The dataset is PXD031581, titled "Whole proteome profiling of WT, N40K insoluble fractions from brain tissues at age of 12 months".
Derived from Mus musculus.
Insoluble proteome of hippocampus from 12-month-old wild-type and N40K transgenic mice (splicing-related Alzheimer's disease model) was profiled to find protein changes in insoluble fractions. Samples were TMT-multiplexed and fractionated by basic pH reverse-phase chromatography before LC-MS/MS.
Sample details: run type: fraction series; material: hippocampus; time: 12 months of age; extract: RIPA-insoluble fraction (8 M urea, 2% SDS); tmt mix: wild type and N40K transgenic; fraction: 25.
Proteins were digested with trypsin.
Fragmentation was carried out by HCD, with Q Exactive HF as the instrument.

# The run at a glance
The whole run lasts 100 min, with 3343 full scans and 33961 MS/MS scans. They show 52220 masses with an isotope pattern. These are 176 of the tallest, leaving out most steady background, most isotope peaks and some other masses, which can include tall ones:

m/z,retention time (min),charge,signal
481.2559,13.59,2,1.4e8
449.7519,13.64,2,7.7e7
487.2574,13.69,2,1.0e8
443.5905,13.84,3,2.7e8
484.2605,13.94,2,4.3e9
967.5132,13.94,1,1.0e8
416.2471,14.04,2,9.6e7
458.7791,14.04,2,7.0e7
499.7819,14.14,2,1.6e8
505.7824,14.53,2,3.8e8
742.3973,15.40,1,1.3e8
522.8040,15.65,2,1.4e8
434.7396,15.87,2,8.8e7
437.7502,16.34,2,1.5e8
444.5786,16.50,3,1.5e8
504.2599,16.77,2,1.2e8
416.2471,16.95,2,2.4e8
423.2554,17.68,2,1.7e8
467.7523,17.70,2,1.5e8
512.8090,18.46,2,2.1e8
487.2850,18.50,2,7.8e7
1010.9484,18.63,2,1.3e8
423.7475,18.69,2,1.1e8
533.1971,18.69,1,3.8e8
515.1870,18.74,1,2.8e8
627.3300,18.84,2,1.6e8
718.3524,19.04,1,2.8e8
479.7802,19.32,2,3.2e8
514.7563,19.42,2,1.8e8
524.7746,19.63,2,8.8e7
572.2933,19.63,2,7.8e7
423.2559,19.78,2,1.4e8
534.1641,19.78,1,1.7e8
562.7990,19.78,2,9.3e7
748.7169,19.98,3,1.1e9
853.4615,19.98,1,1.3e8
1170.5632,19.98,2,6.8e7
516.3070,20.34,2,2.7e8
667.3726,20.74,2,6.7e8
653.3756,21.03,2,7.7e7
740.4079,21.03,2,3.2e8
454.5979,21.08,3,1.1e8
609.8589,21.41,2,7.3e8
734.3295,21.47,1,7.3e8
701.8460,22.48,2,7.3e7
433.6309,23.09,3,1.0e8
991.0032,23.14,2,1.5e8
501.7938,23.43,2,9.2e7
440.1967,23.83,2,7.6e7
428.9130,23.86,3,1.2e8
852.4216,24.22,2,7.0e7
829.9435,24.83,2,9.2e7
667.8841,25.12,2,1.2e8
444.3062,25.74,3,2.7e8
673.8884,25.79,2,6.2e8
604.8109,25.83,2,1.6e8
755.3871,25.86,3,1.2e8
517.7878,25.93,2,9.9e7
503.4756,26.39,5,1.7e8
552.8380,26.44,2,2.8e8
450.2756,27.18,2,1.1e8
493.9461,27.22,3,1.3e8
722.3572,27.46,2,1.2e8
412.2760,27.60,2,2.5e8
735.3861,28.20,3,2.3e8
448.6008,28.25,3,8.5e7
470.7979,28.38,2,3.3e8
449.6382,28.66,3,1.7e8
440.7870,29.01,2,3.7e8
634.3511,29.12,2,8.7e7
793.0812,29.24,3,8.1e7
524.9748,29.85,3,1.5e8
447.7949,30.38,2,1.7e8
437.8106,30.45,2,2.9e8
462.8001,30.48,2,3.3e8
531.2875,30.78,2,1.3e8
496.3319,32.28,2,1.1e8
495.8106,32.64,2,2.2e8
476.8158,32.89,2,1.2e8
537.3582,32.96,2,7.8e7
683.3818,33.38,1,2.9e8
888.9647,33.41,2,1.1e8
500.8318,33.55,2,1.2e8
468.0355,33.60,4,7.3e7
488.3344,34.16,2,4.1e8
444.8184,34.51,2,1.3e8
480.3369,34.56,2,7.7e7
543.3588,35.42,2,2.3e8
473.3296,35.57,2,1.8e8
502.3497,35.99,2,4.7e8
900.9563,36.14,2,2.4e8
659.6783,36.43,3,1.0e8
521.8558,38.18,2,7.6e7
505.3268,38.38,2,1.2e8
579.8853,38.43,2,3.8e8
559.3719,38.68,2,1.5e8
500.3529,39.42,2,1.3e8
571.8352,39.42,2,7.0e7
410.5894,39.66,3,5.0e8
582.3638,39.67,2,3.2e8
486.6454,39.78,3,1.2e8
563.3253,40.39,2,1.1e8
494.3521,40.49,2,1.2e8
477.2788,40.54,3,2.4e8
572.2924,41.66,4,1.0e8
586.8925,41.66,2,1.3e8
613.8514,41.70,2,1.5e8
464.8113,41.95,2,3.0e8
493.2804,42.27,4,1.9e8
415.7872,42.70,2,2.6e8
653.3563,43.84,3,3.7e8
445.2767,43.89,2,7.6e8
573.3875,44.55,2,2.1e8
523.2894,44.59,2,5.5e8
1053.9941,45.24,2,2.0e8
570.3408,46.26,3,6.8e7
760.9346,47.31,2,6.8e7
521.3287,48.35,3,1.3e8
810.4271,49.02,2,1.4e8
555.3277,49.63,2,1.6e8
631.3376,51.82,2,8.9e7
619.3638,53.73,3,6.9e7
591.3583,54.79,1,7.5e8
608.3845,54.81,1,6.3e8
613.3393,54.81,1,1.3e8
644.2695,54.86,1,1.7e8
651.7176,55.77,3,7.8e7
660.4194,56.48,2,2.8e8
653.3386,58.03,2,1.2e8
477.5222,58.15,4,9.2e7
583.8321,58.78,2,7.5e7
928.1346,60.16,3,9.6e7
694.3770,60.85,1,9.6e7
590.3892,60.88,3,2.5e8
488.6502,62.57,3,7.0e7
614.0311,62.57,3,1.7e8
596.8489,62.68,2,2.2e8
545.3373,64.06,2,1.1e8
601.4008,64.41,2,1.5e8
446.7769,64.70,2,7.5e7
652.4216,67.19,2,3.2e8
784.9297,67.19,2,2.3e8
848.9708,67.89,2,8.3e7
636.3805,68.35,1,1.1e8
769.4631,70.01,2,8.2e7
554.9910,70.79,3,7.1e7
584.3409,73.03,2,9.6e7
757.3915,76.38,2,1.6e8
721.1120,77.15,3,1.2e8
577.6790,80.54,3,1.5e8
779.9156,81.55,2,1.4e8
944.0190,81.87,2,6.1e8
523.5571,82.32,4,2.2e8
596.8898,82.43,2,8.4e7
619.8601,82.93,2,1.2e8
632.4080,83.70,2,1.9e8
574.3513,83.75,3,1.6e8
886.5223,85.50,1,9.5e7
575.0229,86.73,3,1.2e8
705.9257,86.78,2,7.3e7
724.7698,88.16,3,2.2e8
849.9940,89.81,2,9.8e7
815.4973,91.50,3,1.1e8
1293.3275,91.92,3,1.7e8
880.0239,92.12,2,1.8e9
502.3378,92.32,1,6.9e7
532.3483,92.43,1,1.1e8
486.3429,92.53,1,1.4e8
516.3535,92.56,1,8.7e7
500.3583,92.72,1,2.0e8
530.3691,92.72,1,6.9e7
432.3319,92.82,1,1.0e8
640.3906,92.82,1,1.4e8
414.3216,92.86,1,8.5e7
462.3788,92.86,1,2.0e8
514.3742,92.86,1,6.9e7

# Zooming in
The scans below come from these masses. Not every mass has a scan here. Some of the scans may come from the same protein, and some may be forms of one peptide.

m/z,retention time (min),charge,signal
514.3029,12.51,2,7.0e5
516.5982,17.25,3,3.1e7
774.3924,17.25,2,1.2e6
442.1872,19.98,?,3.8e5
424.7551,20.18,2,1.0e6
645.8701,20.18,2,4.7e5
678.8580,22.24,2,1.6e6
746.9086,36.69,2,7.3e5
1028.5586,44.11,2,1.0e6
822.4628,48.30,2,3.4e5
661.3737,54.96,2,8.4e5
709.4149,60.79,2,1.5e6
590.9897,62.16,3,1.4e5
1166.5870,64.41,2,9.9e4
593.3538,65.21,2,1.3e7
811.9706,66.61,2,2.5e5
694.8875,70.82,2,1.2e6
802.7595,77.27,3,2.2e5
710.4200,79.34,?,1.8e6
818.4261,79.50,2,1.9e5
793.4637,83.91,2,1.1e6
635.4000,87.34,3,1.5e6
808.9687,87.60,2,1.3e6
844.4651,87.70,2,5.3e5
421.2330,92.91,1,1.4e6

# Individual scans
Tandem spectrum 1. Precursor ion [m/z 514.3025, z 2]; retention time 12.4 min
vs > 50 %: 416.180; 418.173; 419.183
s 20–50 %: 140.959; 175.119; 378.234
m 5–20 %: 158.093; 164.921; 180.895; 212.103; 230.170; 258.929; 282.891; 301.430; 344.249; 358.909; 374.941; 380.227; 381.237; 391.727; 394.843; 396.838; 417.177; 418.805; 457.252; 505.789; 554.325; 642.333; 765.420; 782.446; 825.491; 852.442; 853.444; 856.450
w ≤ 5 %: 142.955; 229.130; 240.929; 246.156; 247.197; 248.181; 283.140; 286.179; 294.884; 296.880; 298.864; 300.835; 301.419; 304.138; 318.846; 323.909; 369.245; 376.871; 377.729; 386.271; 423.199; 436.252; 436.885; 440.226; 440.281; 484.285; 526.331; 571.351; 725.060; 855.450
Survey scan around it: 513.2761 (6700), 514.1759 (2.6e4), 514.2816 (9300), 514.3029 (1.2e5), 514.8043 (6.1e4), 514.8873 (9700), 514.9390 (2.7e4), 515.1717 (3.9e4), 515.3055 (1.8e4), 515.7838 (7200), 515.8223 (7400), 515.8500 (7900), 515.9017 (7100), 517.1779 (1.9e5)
Peptide call: (tmt)-RANPNAR
Conf.: 85%
Other candidates: other, probability 15%
Annotation: y1-NH3 158.093 | y1 175.119 | y4²⁺ 229.130 | whole tag 230.170 | y2 246.156 | b1 386.271 | b5²⁺ 391.727 | y4-NH3 440.226 | b2-NH3 440.281 | y4 457.252 | precursor-NH3²⁺ 505.789 | b3-NH3 554.325 | b3 571.351 | y6 642.333 | b5-NH3 765.420 | b5 782.446

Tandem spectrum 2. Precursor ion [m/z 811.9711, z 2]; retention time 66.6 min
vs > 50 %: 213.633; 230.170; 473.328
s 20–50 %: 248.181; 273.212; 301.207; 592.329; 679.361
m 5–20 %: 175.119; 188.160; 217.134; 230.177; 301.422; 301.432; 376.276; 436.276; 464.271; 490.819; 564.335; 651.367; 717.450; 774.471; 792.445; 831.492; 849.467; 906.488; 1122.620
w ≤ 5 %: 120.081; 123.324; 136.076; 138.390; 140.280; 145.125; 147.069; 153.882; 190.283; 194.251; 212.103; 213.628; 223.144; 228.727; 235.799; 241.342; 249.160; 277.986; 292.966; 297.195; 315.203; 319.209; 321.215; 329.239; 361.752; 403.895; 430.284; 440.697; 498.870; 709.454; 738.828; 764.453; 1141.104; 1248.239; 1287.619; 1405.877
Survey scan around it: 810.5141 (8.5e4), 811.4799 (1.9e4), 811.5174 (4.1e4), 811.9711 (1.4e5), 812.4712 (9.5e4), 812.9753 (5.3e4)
Peptide call: (tmt)-AYQSLGGPFPK(tmt)
Conf.: 99%
Annotation: immonium F 120.081 | immonium Y 136.076 | int(GGP) 212.103 | whole tag 230.170 | a1 273.212 | b1 301.207 | y1 376.276 | a2 436.276 | b2 464.271 | y2 473.328 | a3 564.335 | b3 592.329 | a4 651.367 | b4 679.361 | y4 717.450 | a5 764.453 | y5 774.471 | b5 792.445 | y6 831.492 | b6 849.467 | b7 906.488

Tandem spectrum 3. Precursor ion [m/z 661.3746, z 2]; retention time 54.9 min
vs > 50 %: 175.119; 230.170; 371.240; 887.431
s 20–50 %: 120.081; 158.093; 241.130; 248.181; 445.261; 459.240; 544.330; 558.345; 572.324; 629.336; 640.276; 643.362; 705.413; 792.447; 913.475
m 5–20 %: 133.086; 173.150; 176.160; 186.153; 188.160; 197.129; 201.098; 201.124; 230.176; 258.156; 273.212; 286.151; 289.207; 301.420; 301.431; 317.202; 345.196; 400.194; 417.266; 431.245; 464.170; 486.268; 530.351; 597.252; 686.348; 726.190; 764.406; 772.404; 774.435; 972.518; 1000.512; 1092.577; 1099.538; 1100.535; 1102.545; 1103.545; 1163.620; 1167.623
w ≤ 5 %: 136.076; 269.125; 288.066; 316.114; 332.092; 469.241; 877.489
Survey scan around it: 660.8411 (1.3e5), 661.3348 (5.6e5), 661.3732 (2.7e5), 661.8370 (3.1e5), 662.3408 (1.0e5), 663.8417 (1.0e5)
Peptide call: (tmt)-SQLFSLNQR
Conf.: 99%
Annotation: immonium F 120.081 | y1-NH3 158.093 | y1 175.119 | whole tag 230.170 | y2-NH3 286.151 | a1 289.207 | b1 317.202 | y3-NH3 400.194 | a2 417.266 | b2 445.261 | a3 530.351 | b3 558.345 | b4 705.413 | y6 764.406 | b5-H2O 774.435 | b5 792.447 | y7 877.489
Apparently also in the isolation window: (tmt)-DNLAEDIM(ox)R, 2+, precursor 661.33. Ions: b2 459.240 | b3 572.324 | b4 643.362 | b5 772.404 | b6 887.431 | b7 1000.512

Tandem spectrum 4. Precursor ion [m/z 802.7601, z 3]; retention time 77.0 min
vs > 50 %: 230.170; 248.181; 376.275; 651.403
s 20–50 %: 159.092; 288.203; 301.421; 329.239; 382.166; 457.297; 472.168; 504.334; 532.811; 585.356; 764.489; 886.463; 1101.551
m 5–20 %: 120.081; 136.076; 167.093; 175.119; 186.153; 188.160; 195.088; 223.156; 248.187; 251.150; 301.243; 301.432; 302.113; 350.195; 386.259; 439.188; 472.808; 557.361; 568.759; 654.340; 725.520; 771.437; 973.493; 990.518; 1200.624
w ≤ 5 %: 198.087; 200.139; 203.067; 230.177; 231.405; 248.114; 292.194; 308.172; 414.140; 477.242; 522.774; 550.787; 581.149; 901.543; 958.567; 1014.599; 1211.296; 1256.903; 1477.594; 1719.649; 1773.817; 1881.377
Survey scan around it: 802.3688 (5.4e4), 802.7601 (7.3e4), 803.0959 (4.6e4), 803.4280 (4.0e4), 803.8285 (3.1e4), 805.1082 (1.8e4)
Peptide call: (tmt)-VQQWDSQVTM(ox)GHLFQK(tmt)
Conf.: 99%
Annotation: immonium F 120.081 | immonium W 159.092 | int(GH-CO) 167.093 | int(GH) 195.088 | int(DS) 203.067 | int(HL-CO) 223.156 | whole tag 230.170 | int(HL) 251.150 | a1 301.243 | int(WD) 302.113 | int(GHL) 308.172 | b1 329.239 | y1 376.275 | b2 457.297 | y2 504.334 | a3 557.361 | b3 585.356 | y3 651.403 | y4 764.489 | b4 771.437 | b5 886.463 | y5 901.543 | y6 958.567 | b6 973.493 | b7 1101.551 | b8 1200.624

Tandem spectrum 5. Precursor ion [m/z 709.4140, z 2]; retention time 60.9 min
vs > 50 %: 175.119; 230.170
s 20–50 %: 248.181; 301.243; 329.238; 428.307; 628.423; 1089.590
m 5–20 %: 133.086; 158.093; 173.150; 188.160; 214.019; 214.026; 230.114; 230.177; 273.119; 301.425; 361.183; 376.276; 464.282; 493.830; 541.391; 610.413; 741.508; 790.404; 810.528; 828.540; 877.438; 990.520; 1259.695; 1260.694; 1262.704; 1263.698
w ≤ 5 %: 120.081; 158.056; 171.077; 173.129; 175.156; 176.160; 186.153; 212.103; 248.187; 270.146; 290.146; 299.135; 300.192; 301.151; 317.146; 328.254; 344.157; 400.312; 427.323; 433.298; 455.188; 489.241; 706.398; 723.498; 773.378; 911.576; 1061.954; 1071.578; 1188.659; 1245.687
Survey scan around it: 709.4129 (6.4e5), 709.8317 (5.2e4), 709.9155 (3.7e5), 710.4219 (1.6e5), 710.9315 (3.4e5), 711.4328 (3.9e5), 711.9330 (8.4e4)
Peptide call: (tmt)-VVLSLSTQADR
Conf.: 99%
Annotation: y1-NH3 158.093 | y1 175.119 | int(TQ-H2O) 212.103 | int(TQ) 230.114 | whole tag 230.170 | y2-NH3 273.119 | y2 290.146 | int(STQ-H2O) 299.135 | int(VLS) 300.192 | int(TQA) 301.151 | a1 301.243 | int(STQ) 317.146 | b1 329.238 | y3-NH3 344.157 | y3 361.183 | a2 400.312 | b2 428.307 | y4 489.241 | b3 541.391 | b4-H2O 610.413 | b4 628.423 | b5-H2O 723.498 | b5 741.508 | y7-NH3 773.378 | y7 790.404 | b6-H2O 810.528 | b6 828.540 | y8 877.438 | b7-H2O 911.576 | y9 990.520 | y10-H2O 1071.578 | y10 1089.590

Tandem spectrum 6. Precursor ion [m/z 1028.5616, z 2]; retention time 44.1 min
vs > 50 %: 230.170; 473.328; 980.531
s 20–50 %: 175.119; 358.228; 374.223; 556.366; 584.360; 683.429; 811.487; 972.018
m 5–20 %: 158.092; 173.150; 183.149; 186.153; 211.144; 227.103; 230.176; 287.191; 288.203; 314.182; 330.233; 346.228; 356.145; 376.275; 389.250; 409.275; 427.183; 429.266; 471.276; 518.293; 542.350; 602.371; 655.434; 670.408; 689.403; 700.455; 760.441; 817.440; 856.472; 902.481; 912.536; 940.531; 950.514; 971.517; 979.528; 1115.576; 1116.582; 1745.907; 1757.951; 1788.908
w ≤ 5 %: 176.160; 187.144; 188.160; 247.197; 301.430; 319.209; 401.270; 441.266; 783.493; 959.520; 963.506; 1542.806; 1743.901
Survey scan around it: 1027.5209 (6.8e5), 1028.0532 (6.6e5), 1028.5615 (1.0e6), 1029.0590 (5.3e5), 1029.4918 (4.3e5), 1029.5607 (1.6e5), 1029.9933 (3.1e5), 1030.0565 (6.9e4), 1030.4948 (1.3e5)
Peptide call: (tmt)-GSPIVQEPEEASEPK(tmt) as its M+1 isotope
Conf.: 99%
Annotation: whole tag 230.170 | b1 287.191 | a2 346.228 | int(EPE) 356.145 | b2 374.223 | y1 376.275 | int(PEEA) 427.183 | b3 471.276 | y2 473.328 | a4 556.366 | b4 584.360 | y3 602.371 | a5 655.434 | b5 683.429 | y4 689.403 | y5 760.441 | a6 783.493 | b6 811.487 | a7 912.536 | b7 940.531 | y8 1115.576 | y8 iso1 1116.582

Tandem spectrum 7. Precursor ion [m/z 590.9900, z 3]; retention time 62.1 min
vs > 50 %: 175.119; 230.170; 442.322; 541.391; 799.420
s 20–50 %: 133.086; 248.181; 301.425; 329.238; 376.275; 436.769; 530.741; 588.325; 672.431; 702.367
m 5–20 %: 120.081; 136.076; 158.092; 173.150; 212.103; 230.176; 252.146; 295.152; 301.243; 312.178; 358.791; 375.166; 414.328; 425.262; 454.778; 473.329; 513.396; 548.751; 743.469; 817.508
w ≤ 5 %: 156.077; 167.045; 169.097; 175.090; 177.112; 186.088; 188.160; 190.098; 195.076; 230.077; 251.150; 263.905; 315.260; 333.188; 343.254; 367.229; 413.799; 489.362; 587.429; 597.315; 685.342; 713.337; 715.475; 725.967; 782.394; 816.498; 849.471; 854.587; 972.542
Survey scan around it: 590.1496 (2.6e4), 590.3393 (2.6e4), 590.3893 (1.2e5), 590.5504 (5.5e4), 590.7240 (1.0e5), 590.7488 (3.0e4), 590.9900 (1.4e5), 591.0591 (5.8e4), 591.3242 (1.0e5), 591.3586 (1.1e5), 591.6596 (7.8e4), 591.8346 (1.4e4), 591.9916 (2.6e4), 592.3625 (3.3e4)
Peptide call: (tmt)-VLVMANDPNYLHR
Conf.: 99%
Annotation: immonium Y 136.076 | y1-NH3 158.092 | y1 175.119 | int(AN) 186.088 | int(PN) 212.103 | int(ND) 230.077 | whole tag 230.170 | int(LH) 251.150 | y2-NH3 295.152 | a1 301.243 | y2 312.178 | b1 329.238 | int(PNY) 375.166 | a2 414.328 | y3 425.262 | b2 442.322 | a3 513.396 | b3 541.391 | y4 588.325 | b4 672.431 | y5-NH3 685.342 | y5 702.367 | a5 715.475 | b5 743.469 | y6-NH3 782.394 | y6 799.420 | b7 972.542

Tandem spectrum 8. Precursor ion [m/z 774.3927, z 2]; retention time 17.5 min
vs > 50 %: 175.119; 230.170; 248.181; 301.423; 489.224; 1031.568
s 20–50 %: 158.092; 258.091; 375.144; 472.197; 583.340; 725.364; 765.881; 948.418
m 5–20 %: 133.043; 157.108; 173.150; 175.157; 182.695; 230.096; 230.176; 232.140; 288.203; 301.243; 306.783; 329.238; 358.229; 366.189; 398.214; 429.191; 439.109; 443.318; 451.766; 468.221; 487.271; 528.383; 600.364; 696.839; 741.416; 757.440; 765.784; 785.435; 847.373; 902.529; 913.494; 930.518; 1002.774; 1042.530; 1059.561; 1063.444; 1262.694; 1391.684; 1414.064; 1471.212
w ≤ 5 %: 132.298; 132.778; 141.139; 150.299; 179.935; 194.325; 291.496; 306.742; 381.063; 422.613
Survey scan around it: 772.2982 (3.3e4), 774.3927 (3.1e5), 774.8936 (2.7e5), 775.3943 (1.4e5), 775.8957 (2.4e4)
Peptide call: (tmt)-VRDTTQEPC(cam)GR
Conf.: 99%
Annotation: immonium C(cam) 133.043 | y1-H2O 157.108 | y1-NH3 158.092 | y1 175.119 | int(PC(cam)-CO) 230.096 | whole tag 230.170 | y2 232.140 | int(PC(cam)) 258.091 | a1 301.243 | b1 329.238 | y3-NH3 375.144 | y4-NH3 472.197 | y4 489.224 | b3-NH3 583.340 | b3 600.364 | precursor-NH3²⁺ 765.881 | b5-NH3 785.435 | y7 847.373 | a6 902.529 | b6-NH3 913.494 | b6 930.518 | y8 948.418 | a7 1031.568 | b7-NH3 1042.530 | b7 1059.561 | y9 1063.444

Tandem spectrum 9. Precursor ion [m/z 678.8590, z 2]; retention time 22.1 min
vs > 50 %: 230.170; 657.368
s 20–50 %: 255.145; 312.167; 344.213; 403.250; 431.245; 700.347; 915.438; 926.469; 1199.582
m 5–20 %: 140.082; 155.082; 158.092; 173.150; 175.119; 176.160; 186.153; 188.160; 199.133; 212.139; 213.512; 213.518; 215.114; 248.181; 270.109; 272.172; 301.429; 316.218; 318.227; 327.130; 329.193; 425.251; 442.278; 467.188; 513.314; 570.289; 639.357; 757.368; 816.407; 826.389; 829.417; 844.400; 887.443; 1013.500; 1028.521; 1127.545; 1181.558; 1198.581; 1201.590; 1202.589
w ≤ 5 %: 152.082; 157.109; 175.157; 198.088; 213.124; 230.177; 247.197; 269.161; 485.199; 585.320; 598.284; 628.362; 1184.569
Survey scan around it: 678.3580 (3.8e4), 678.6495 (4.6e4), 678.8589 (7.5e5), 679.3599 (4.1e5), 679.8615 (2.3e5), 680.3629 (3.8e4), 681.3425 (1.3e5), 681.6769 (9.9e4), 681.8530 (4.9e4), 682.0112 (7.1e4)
Peptide call: (tmt)-NSPGN(deam)GSALGPR
Conf.: 99%
Annotation: int(PG) 155.082 | y1-H2O 157.109 | y1-NH3 158.092 | y1 175.119 | whole tag 230.170 | y2-NH3 255.145 | int(PGN(deam)) 270.109 | y2 272.172 | y3-NH3 312.167 | a1 316.218 | int(PGN(deam)G) 327.130 | y3 329.193 | b1 344.213 | a2 403.250 | y4-NH3 425.251 | b2 431.245 | y4 442.278 | int(PGN(deam)GSA) 485.199 | y5 513.314 | b4 585.320 | y7-H2O 639.357 | y7 657.368 | b5 700.347 | b6 757.368 | a7 816.407 | b7-H2O 826.389 | y9 829.417 | b7 844.400 | a8 887.443 | b8 915.438 | y10 926.469 | y11 1013.500 | b9 1028.521

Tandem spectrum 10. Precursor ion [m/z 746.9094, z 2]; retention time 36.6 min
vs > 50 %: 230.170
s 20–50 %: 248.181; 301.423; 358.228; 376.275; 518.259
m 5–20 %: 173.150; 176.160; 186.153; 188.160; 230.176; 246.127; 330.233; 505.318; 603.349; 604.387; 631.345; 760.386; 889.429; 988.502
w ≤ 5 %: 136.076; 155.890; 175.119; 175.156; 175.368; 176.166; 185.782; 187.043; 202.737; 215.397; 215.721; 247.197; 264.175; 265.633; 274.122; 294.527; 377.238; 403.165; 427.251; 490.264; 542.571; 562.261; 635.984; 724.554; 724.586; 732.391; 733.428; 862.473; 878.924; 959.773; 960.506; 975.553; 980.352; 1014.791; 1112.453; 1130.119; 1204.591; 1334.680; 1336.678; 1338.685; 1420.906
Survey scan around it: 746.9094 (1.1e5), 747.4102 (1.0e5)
Peptide call: (tmt)-QC(cam)IEEVEK(tmt)
Conf.: 99%
Annotation: whole tag 230.170 | a1 330.233 | b1 358.228 | y1 376.275 | int(C(cam)IE) 403.165 | a2 490.264 | y2 505.318 | b2 518.259 | a3 603.349 | y3 604.387 | b3 631.345 | a4 732.391 | y4 733.428 | b4 760.386 | y5 862.473 | b5 889.429 | a6 960.506 | y6 975.553 | b6 988.502

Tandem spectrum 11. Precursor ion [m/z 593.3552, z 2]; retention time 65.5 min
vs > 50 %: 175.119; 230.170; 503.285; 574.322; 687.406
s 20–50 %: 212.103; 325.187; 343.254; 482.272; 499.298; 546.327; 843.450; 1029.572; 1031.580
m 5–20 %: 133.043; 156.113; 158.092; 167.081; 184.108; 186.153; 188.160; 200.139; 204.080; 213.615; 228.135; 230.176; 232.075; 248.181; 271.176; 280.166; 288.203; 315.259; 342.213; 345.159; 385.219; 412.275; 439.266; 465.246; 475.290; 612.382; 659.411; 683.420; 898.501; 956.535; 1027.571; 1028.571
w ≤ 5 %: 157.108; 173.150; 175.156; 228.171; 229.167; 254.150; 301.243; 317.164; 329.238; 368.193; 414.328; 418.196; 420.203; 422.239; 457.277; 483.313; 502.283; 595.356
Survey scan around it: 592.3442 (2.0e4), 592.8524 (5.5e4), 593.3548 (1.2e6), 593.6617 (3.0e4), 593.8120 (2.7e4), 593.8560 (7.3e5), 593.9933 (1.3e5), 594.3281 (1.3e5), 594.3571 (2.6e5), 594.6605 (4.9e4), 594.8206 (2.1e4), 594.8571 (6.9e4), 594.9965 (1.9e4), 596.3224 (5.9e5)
Peptide call: (tmt)-LC(cam)AIPNLR
Conf.: 99%
Annotation: immonium C(cam) 133.043 | y1-H2O 157.108 | y1-NH3 158.092 | y1 175.119 | int(PN-CO) 184.108 | int(NL-CO) 200.139 | int(C(cam)A-CO) 204.080 | int(PN) 212.103 | int(NL) 228.135 | whole tag 230.170 | int(C(cam)A) 232.075 | y2-NH3 271.176 | y2 288.203 | a1 315.259 | int(IPN) 325.187 | y6²⁺ 342.213 | b1 343.254 | int(C(cam)AI) 345.159 | y3-NH3 385.219 | a2 475.290 | y4-NH3 482.272 | y4 499.298 | b2 503.285 | a3 546.327 | b3 574.322 | y5-NH3 595.356 | y5 612.382 | a4 659.411 | y6 683.420 | b4 687.406 | y7 843.450 | b6 898.501

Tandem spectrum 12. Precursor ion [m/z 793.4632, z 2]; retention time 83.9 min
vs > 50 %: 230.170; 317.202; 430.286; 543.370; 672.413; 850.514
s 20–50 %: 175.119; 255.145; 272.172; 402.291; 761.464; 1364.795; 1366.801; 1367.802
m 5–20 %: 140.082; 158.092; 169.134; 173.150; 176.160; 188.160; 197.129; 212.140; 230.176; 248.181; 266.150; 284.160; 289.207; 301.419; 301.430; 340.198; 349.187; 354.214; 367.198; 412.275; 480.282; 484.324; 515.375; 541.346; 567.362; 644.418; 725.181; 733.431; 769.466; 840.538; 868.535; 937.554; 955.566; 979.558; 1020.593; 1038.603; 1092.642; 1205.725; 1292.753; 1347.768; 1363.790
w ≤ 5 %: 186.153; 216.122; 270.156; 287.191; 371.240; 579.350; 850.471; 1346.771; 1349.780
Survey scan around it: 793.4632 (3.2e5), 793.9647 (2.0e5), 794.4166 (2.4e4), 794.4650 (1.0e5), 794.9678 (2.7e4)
Peptide call: (tmt)-SLIEPVSM(ox)IVPR
Conf.: 99%
Annotation: y1-NH3 158.092 | int(PV-CO) 169.134 | y1 175.119 | int(PV) 197.129 | whole tag 230.170 | y2-NH3 255.145 | int(PVS-H2O) 266.150 | y2 272.172 | int(PVS) 284.160 | a1 289.207 | b1 317.202 | y3-NH3 354.214 | y3 371.240 | a2 402.291 | b2-H2O 412.275 | b2 430.286 | y4 484.324 | a3 515.375 | b3 543.370 | y5-CH4SO 567.362 | a4 644.418 | b4 672.413 | precursor-CH4SO²⁺ 761.464 | b5 769.466 | a6 840.538 | y8-CH4SO 850.514 | b6 868.535 | b7-H2O 937.554 | b7 955.566 | y9-CH4SO 979.558 | b8-CH4SO 1038.603 | y10-CH4SO 1092.642 | y11-CH4SO 1205.725

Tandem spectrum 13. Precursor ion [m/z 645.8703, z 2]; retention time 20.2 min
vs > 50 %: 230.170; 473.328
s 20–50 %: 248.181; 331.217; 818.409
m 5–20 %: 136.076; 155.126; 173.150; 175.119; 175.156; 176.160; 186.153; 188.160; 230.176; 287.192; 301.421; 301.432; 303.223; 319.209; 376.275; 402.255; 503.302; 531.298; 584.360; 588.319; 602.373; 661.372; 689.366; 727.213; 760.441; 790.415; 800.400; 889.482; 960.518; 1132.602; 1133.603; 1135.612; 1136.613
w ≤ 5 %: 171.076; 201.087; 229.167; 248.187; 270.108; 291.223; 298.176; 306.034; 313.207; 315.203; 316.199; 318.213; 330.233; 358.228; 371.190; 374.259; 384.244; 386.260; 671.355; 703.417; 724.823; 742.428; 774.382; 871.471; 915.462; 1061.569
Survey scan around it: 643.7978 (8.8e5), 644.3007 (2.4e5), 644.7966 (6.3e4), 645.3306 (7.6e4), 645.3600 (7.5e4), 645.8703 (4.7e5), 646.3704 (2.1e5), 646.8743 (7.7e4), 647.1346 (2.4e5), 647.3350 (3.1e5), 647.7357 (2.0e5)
Peptide call: (tmt)-TAEGTEPK(tmt)
Conf.: 99%
Annotation: int(AE) 201.087 | whole tag 230.170 | a1 303.223 | b1 331.217 | a2 374.259 | y1 376.275 | b2-H2O 384.244 | b2 402.255 | y2 473.328 | a3 503.302 | b3 531.298 | y3-H2O 584.360 | b4 588.319 | y3 602.373 | a5 661.372 | b5-H2O 671.355 | b5 689.366 | y4 703.417 | y5-H2O 742.428 | y5 760.441 | a6 790.415 | b6-H2O 800.400 | b6 818.409 | y6-H2O 871.471 | y6 889.482 | b7 915.462 | y7 960.518

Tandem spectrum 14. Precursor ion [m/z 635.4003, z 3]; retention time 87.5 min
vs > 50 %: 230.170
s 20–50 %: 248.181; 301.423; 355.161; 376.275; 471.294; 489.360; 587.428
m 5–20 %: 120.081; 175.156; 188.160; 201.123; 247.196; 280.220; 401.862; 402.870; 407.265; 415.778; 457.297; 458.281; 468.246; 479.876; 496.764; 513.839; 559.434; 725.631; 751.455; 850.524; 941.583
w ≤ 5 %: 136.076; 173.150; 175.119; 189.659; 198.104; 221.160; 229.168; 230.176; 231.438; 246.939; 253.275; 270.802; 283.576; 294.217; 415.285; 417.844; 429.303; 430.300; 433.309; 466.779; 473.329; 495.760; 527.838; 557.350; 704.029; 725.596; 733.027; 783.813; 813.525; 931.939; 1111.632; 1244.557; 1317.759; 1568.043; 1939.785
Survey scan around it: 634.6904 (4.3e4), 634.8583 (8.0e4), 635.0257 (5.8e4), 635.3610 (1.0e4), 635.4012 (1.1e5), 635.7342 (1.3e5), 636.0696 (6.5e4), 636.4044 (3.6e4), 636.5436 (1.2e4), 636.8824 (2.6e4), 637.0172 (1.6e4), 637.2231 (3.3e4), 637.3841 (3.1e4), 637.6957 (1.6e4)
Peptide call: (tmt)-K(tmt)PEQIVDFLK(tmt)
Conf.: 99%
Annotation: immonium F 120.081 | whole tag 230.170 | b1²⁺ 294.217 | int(PEQ) 355.161 | y1 376.275 | b3²⁺ 407.265 | int(PEQI) 468.246 | b4²⁺ 471.294 | y2 489.360 | b5²⁺ 527.838 | a1 559.434 | b1 587.428 | y4 751.455 | b3 813.525 | y5 850.524 | b4 941.583 | y9 1317.759

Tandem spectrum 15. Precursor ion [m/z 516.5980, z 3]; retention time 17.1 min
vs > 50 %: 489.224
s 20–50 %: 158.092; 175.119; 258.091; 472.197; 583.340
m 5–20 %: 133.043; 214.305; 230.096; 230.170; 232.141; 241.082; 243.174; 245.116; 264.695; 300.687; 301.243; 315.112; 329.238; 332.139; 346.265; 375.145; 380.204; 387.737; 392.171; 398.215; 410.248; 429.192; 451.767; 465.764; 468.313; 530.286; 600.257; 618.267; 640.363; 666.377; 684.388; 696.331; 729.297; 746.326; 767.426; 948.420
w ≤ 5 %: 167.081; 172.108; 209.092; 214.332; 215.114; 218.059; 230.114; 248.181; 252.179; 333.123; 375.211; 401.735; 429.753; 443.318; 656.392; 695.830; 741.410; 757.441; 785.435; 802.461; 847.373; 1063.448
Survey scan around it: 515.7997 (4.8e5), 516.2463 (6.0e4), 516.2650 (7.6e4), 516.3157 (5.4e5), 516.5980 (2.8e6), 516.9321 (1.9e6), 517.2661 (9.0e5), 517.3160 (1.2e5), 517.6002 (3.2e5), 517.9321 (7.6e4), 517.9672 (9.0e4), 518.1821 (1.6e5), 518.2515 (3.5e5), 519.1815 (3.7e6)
The same neutral mass as scan 8, in a different charge state and at about the same time. The peaks in common include scan 8's b1, y1, y2, y4, y7, y8 and y9.
Peptide call: (tmt)-VRDTTQEPC(cam)GR
Conf.: 99%
Annotation: immonium C(cam) 133.043 | y1-NH3 158.092 | y1 175.119 | y2-NH3 215.114 | int(C(cam)G) 218.059 | int(PC(cam)-CO) 230.096 | int(TQ) 230.114 | whole tag 230.170 | y2 232.141 | b2²⁺ 243.174 | y4²⁺ 245.116 | int(PC(cam)) 258.091 | b3²⁺ 300.687 | a1 301.243 | int(PC(cam)G) 315.112 | b1 329.238 | y3-NH3 375.145 | y3 392.171 | b5²⁺ 401.735 | b6²⁺ 465.764 | b2-NH3 468.313 | y4-NH3 472.197 | y4 489.224 | b7²⁺ 530.286 | b3-NH3 583.340 | y5-H2O 600.257 | y5 618.267 | b4-NH3 684.388 | y6-NH3 729.297 | y6 746.326 | b5-NH3 785.435 | b5 802.461 | y7 847.373 | y8 948.420 | y9 1063.448

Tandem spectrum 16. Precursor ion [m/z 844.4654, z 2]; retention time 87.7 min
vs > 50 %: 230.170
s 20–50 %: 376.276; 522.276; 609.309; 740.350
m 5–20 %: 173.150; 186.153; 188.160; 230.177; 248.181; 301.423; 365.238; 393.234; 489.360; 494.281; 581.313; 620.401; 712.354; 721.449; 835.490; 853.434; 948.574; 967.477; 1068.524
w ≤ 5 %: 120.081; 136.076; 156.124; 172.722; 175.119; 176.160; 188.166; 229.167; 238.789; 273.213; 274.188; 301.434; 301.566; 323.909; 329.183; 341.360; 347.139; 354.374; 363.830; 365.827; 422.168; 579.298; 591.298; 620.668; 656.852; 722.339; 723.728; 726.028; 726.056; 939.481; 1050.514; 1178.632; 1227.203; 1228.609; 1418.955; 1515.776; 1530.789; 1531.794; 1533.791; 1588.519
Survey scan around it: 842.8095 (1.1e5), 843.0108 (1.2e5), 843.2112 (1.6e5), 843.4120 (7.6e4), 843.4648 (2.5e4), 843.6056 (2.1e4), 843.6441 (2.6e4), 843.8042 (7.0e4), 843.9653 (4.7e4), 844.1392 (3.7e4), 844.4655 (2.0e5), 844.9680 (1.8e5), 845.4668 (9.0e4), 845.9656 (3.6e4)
Peptide call: (tmt)-YESMINTMLK(tmt)
Conf.: 99%
Annotation: immonium Y 136.076 | whole tag 230.170 | int(INT) 329.183 | int(NTM) 347.139 | a1 365.238 | y1 376.276 | b1 393.234 | y2 489.360 | a2 494.281 | b2 522.276 | a3 581.313 | b3-H2O 591.298 | b3 609.309 | y3 620.401 | a4 712.354 | y4 721.449 | b4-H2O 722.339 | b4 740.350 | y5 835.490 | b5 853.434 | a6 939.481 | y6 948.574 | b6 967.477 | b7-H2O 1050.514 | b7 1068.524

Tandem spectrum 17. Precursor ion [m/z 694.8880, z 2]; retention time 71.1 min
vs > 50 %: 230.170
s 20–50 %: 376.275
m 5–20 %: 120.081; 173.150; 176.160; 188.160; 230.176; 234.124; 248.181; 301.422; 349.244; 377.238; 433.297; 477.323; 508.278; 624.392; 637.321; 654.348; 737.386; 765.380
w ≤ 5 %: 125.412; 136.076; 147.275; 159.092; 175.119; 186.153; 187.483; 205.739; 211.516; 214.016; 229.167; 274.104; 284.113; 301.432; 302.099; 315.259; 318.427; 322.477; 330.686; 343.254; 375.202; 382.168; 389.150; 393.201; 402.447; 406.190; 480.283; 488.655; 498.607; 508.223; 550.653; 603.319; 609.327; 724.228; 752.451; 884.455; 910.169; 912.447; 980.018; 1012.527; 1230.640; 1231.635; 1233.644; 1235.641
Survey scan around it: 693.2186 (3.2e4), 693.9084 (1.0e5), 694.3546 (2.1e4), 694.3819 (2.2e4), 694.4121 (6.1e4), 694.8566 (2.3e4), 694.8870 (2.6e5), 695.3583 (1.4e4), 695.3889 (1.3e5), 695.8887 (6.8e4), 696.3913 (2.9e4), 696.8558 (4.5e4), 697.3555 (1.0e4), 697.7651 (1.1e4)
Peptide call: (tmt)-FMEQFTK(tmt)
Conf.: 99%
Annotation: immonium F 120.081 | whole tag 230.170 | a1 349.244 | y1 376.275 | b1 377.238 | int(MEQ) 389.150 | y2 477.323 | a2 480.283 | b2 508.278 | a3 609.327 | y3 624.392 | b3 637.321 | a4 737.386 | y4 752.451 | b4 765.380 | a5 884.455 | b5 912.447 | y6 1012.527

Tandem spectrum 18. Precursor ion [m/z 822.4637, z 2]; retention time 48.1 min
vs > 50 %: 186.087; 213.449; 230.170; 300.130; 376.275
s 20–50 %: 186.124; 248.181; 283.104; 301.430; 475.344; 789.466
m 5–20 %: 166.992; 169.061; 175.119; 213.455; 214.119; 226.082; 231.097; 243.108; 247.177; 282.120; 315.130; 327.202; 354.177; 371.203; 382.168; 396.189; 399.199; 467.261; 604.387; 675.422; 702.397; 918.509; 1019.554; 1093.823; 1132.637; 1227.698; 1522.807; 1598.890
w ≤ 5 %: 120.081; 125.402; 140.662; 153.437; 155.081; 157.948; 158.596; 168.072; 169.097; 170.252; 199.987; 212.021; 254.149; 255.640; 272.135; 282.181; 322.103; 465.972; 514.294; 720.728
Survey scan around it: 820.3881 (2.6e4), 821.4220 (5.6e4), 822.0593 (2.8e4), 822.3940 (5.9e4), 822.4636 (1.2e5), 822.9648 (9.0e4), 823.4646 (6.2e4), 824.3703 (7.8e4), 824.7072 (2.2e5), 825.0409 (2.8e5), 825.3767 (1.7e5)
Peptide call: GQNVLLTENAEVK(tmt)
Conf.: 99%
Annotation: b2-NH3 169.061 | b2 186.087 | int(NV-CO) 186.124 | int(NV) 214.119 | whole tag 230.170 | int(TE) 231.097 | int(QN) 243.108 | a3 272.135 | b3-H2O 282.120 | b3-NH3 283.104 | b3 300.130 | int(ENA) 315.130 | int(NVL) 327.202 | a4 371.203 | y1 376.275 | b4-NH3 382.168 | b4 399.199 | y2 475.344 | y3 604.387 | y4 675.422 | y5 789.466 | y6 918.509 | y7 1019.554 | y8 1132.637

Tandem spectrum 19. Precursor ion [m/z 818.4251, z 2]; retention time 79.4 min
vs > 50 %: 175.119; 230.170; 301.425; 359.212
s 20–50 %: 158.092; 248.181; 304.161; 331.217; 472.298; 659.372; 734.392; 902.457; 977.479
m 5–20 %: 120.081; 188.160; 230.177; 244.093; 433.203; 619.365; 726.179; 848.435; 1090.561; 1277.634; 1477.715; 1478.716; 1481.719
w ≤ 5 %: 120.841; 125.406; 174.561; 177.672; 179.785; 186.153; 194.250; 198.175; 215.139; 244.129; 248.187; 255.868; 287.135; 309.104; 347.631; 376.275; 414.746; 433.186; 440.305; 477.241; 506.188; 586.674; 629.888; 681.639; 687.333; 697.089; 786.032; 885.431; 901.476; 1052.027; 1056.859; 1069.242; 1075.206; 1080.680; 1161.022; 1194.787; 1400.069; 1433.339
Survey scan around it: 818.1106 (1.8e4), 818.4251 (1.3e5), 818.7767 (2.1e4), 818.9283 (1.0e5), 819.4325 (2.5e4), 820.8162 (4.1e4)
Peptide call: (tmt)-EIFDNELLEER
Conf.: 99%
Annotation: immonium F 120.081 | y1-NH3 158.092 | y1 175.119 | whole tag 230.170 | int(NE) 244.093 | y2-NH3 287.135 | y2 304.161 | a1 331.217 | b1 359.212 | y3 433.203 | b2 472.298 | int(FDNE) 506.188 | b3 619.365 | y5 659.372 | b4 734.392 | b5 848.435 | y7-NH3 885.431 | y7 902.457 | b6 977.479 | b7 1090.561 | y10 1277.634

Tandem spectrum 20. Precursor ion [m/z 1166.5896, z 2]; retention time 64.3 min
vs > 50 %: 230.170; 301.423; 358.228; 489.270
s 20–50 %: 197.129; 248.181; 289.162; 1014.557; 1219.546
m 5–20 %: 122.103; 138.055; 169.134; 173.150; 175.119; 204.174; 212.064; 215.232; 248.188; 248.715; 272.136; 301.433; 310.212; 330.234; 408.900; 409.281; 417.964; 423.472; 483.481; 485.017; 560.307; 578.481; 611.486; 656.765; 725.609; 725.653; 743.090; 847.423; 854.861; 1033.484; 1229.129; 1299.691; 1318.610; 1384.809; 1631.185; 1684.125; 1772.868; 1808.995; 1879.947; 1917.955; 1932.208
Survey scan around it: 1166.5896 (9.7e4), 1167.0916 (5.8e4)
Peptide call: (tmt)-QMAGTEGEGEVPVLVTSENR
Conf.: 90%
Annotation: int(VP-CO) 169.134 | y1 175.119 | int(VP) 197.129 | whole tag 230.170 | y2-NH3 272.136 | y2 289.162 | int(PVL) 310.212 | a1 330.234 | b1 358.228 | int(VPVL) 409.281 | b2 489.270 | b3 560.307 | b6 847.423 | y9 1014.557 | b8 1033.484 | b10 1219.546 | y12 1299.691 | b11 1318.610 | y17 1772.868

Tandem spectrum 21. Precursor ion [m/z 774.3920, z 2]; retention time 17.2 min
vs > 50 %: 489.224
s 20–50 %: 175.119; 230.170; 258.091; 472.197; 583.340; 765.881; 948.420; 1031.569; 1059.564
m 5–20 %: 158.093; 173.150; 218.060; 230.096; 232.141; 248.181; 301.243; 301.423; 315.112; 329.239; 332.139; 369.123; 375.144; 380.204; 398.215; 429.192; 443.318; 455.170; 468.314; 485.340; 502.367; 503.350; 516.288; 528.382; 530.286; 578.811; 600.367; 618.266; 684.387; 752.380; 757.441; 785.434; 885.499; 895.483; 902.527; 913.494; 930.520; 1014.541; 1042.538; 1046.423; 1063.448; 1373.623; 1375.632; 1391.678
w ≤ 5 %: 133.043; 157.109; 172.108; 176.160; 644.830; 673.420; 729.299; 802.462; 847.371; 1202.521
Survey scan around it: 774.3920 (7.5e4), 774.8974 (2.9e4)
The same precursor as scan 8 and at about the same time. Shared peaks include scan 8's b6, b7, y1, y2, y4, y7, y8 and y9.
Peptide call: (tmt)-VRDTTQEPC(cam)GR
Conf.: 99%
Annotation: immonium C(cam) 133.043 | y1-H2O 157.109 | y1-NH3 158.093 | y1 175.119 | int(C(cam)G) 218.060 | int(PC(cam)-CO) 230.096 | whole tag 230.170 | y2 232.141 | int(PC(cam)) 258.091 | a1 301.243 | int(PC(cam)G) 315.112 | b1 329.239 | y3-NH3 375.144 | b2-NH3 468.314 | y4-NH3 472.197 | b2 485.340 | y4 489.224 | b7²⁺ 530.286 | b8²⁺ 578.811 | b3-NH3 583.340 | b3 600.367 | y5 618.266 | b4-NH3 684.387 | y6-NH3 729.299 | precursor-NH3²⁺ 765.881 | b5-NH3 785.434 | b5 802.462 | y7 847.371 | a6 902.527 | b6-NH3 913.494 | b6 930.520 | y8 948.420 | a7 1031.569 | b7-NH3 1042.538 | y9-NH3 1046.423 | b7 1059.564 | y9 1063.448 | y10-NH3 1202.521

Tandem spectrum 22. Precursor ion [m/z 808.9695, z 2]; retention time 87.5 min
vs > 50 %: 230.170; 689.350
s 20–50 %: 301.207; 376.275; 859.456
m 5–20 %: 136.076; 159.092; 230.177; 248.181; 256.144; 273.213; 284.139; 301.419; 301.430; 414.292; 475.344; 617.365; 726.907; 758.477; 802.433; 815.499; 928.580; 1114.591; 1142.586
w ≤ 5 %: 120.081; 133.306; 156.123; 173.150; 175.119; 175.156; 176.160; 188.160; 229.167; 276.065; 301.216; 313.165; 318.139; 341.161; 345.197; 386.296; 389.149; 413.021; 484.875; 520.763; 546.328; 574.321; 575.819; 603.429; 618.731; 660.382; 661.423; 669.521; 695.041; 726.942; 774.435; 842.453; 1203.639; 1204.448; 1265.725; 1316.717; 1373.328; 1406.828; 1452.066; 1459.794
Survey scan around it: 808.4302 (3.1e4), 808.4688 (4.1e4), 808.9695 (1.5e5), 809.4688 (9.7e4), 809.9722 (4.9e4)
Peptide call: (tmt)-ALC(cam)DLGPWVK(tmt)
Conf.: 99%
Annotation: immonium W 159.092 | whole tag 230.170 | int(PW-CO) 256.144 | a1 273.213 | int(C(cam)D) 276.065 | int(PW) 284.139 | b1 301.207 | int(GPW) 341.161 | y1 376.275 | a2 386.296 | int(LC(cam)D) 389.149 | b2 414.292 | y2 475.344 | a3 546.328 | b3 574.321 | y3 661.423 | b4 689.350 | y4 758.477 | a5 774.435 | b5 802.433 | y5 815.499 | b6 859.456 | y6 928.580 | a8 1114.591 | b8 1142.586 | y8 1203.639 | y9 1316.717

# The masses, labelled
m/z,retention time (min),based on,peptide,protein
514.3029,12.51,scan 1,(tmt)-RANPNAR,Ank2
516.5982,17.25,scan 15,(tmt)-VRDTTQEPC(cam)GR,Ank2
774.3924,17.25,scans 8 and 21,(tmt)-VRDTTQEPC(cam)GR,Ank2
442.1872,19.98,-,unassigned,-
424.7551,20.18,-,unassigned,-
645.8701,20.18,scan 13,(tmt)-TAEGTEPK(tmt),Ank2
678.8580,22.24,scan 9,(tmt)-NSPGN(deam)GSALGPR,Tnik
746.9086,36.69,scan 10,(tmt)-QC(cam)IEEVEK(tmt),Abr
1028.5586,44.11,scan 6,(tmt)-GSPIVQEPEEASEPK(tmt) as its M+1 isotope,Ank2
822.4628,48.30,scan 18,GQNVLLTENAEVK(tmt),Tnik (or a close relative)
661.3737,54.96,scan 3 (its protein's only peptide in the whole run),(tmt)-SQLFSLNQR,Pcdhga6 (rests on one peptide)
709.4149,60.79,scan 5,(tmt)-VVLSLSTQADR,Arfgef3
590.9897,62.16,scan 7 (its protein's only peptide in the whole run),(tmt)-VLVMANDPNYLHR,Ppp2r1b (rests on one peptide)
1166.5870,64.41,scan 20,(tmt)-QMAGTEGEGEVPVLVTSENR,Ank2
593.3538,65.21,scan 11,(tmt)-LC(cam)AIPNLR,Alb
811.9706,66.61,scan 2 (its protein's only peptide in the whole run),(tmt)-AYQSLGGPFPK(tmt),Vgf (rests on one peptide)
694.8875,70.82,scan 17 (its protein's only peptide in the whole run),(tmt)-FMEQFTK(tmt),Hip1 (rests on one peptide)
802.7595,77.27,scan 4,(tmt)-VQQWDSQVTM(ox)GHLFQK(tmt),Abr
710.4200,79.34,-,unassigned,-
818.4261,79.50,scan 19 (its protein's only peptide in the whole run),(tmt)-EIFDNELLEER,Pwwp3a (rests on one peptide)
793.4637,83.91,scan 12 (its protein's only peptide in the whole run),(tmt)-SLIEPVSM(ox)IVPR,Coro2a (rests on one peptide)
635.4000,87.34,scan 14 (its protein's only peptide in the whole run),(tmt)-K(tmt)PEQIVDFLK(tmt),Ppp6r3 (rests on one peptide)
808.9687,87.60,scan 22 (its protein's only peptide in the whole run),(tmt)-ALC(cam)DLGPWVK(tmt),Vkorc1l1 (rests on one peptide)
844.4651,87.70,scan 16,(tmt)-YESMINTMLK(tmt),Arfgef3
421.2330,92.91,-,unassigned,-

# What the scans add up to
- Scans 1, 6, 8, 13, 15, 20 and 21: 5 peptides of Ankyrin-2 (Ank2, Q8C8R3). These scans cover residues 388-394, 1384-1394, 2350-2357, 2598-2617 and 3763-3777 of its 3898 residues.
- Scans 4 and 10: 2 peptides of Active breakpoint cluster region-related protein (Abr, Q5SSL4). These scans cover residues 161-176 and 666-673 of its 859 residues.
- Scans 5 and 16: 2 peptides of Brefeldin A-inhibited guanine nucleotide-exchange protein 3 (Arfgef3, Q3UGY8). These scans cover residues 1108-1118 and 1549-1558 of its 2170 residues.
- Scans 9 and 18: 2 peptides of Traf2 and NCK-interacting protein kinase (Tnik, P83510). These scans cover residues 156-168 and 658-669 of its 1323 residues. 1 of the peptides could also come from a close relative.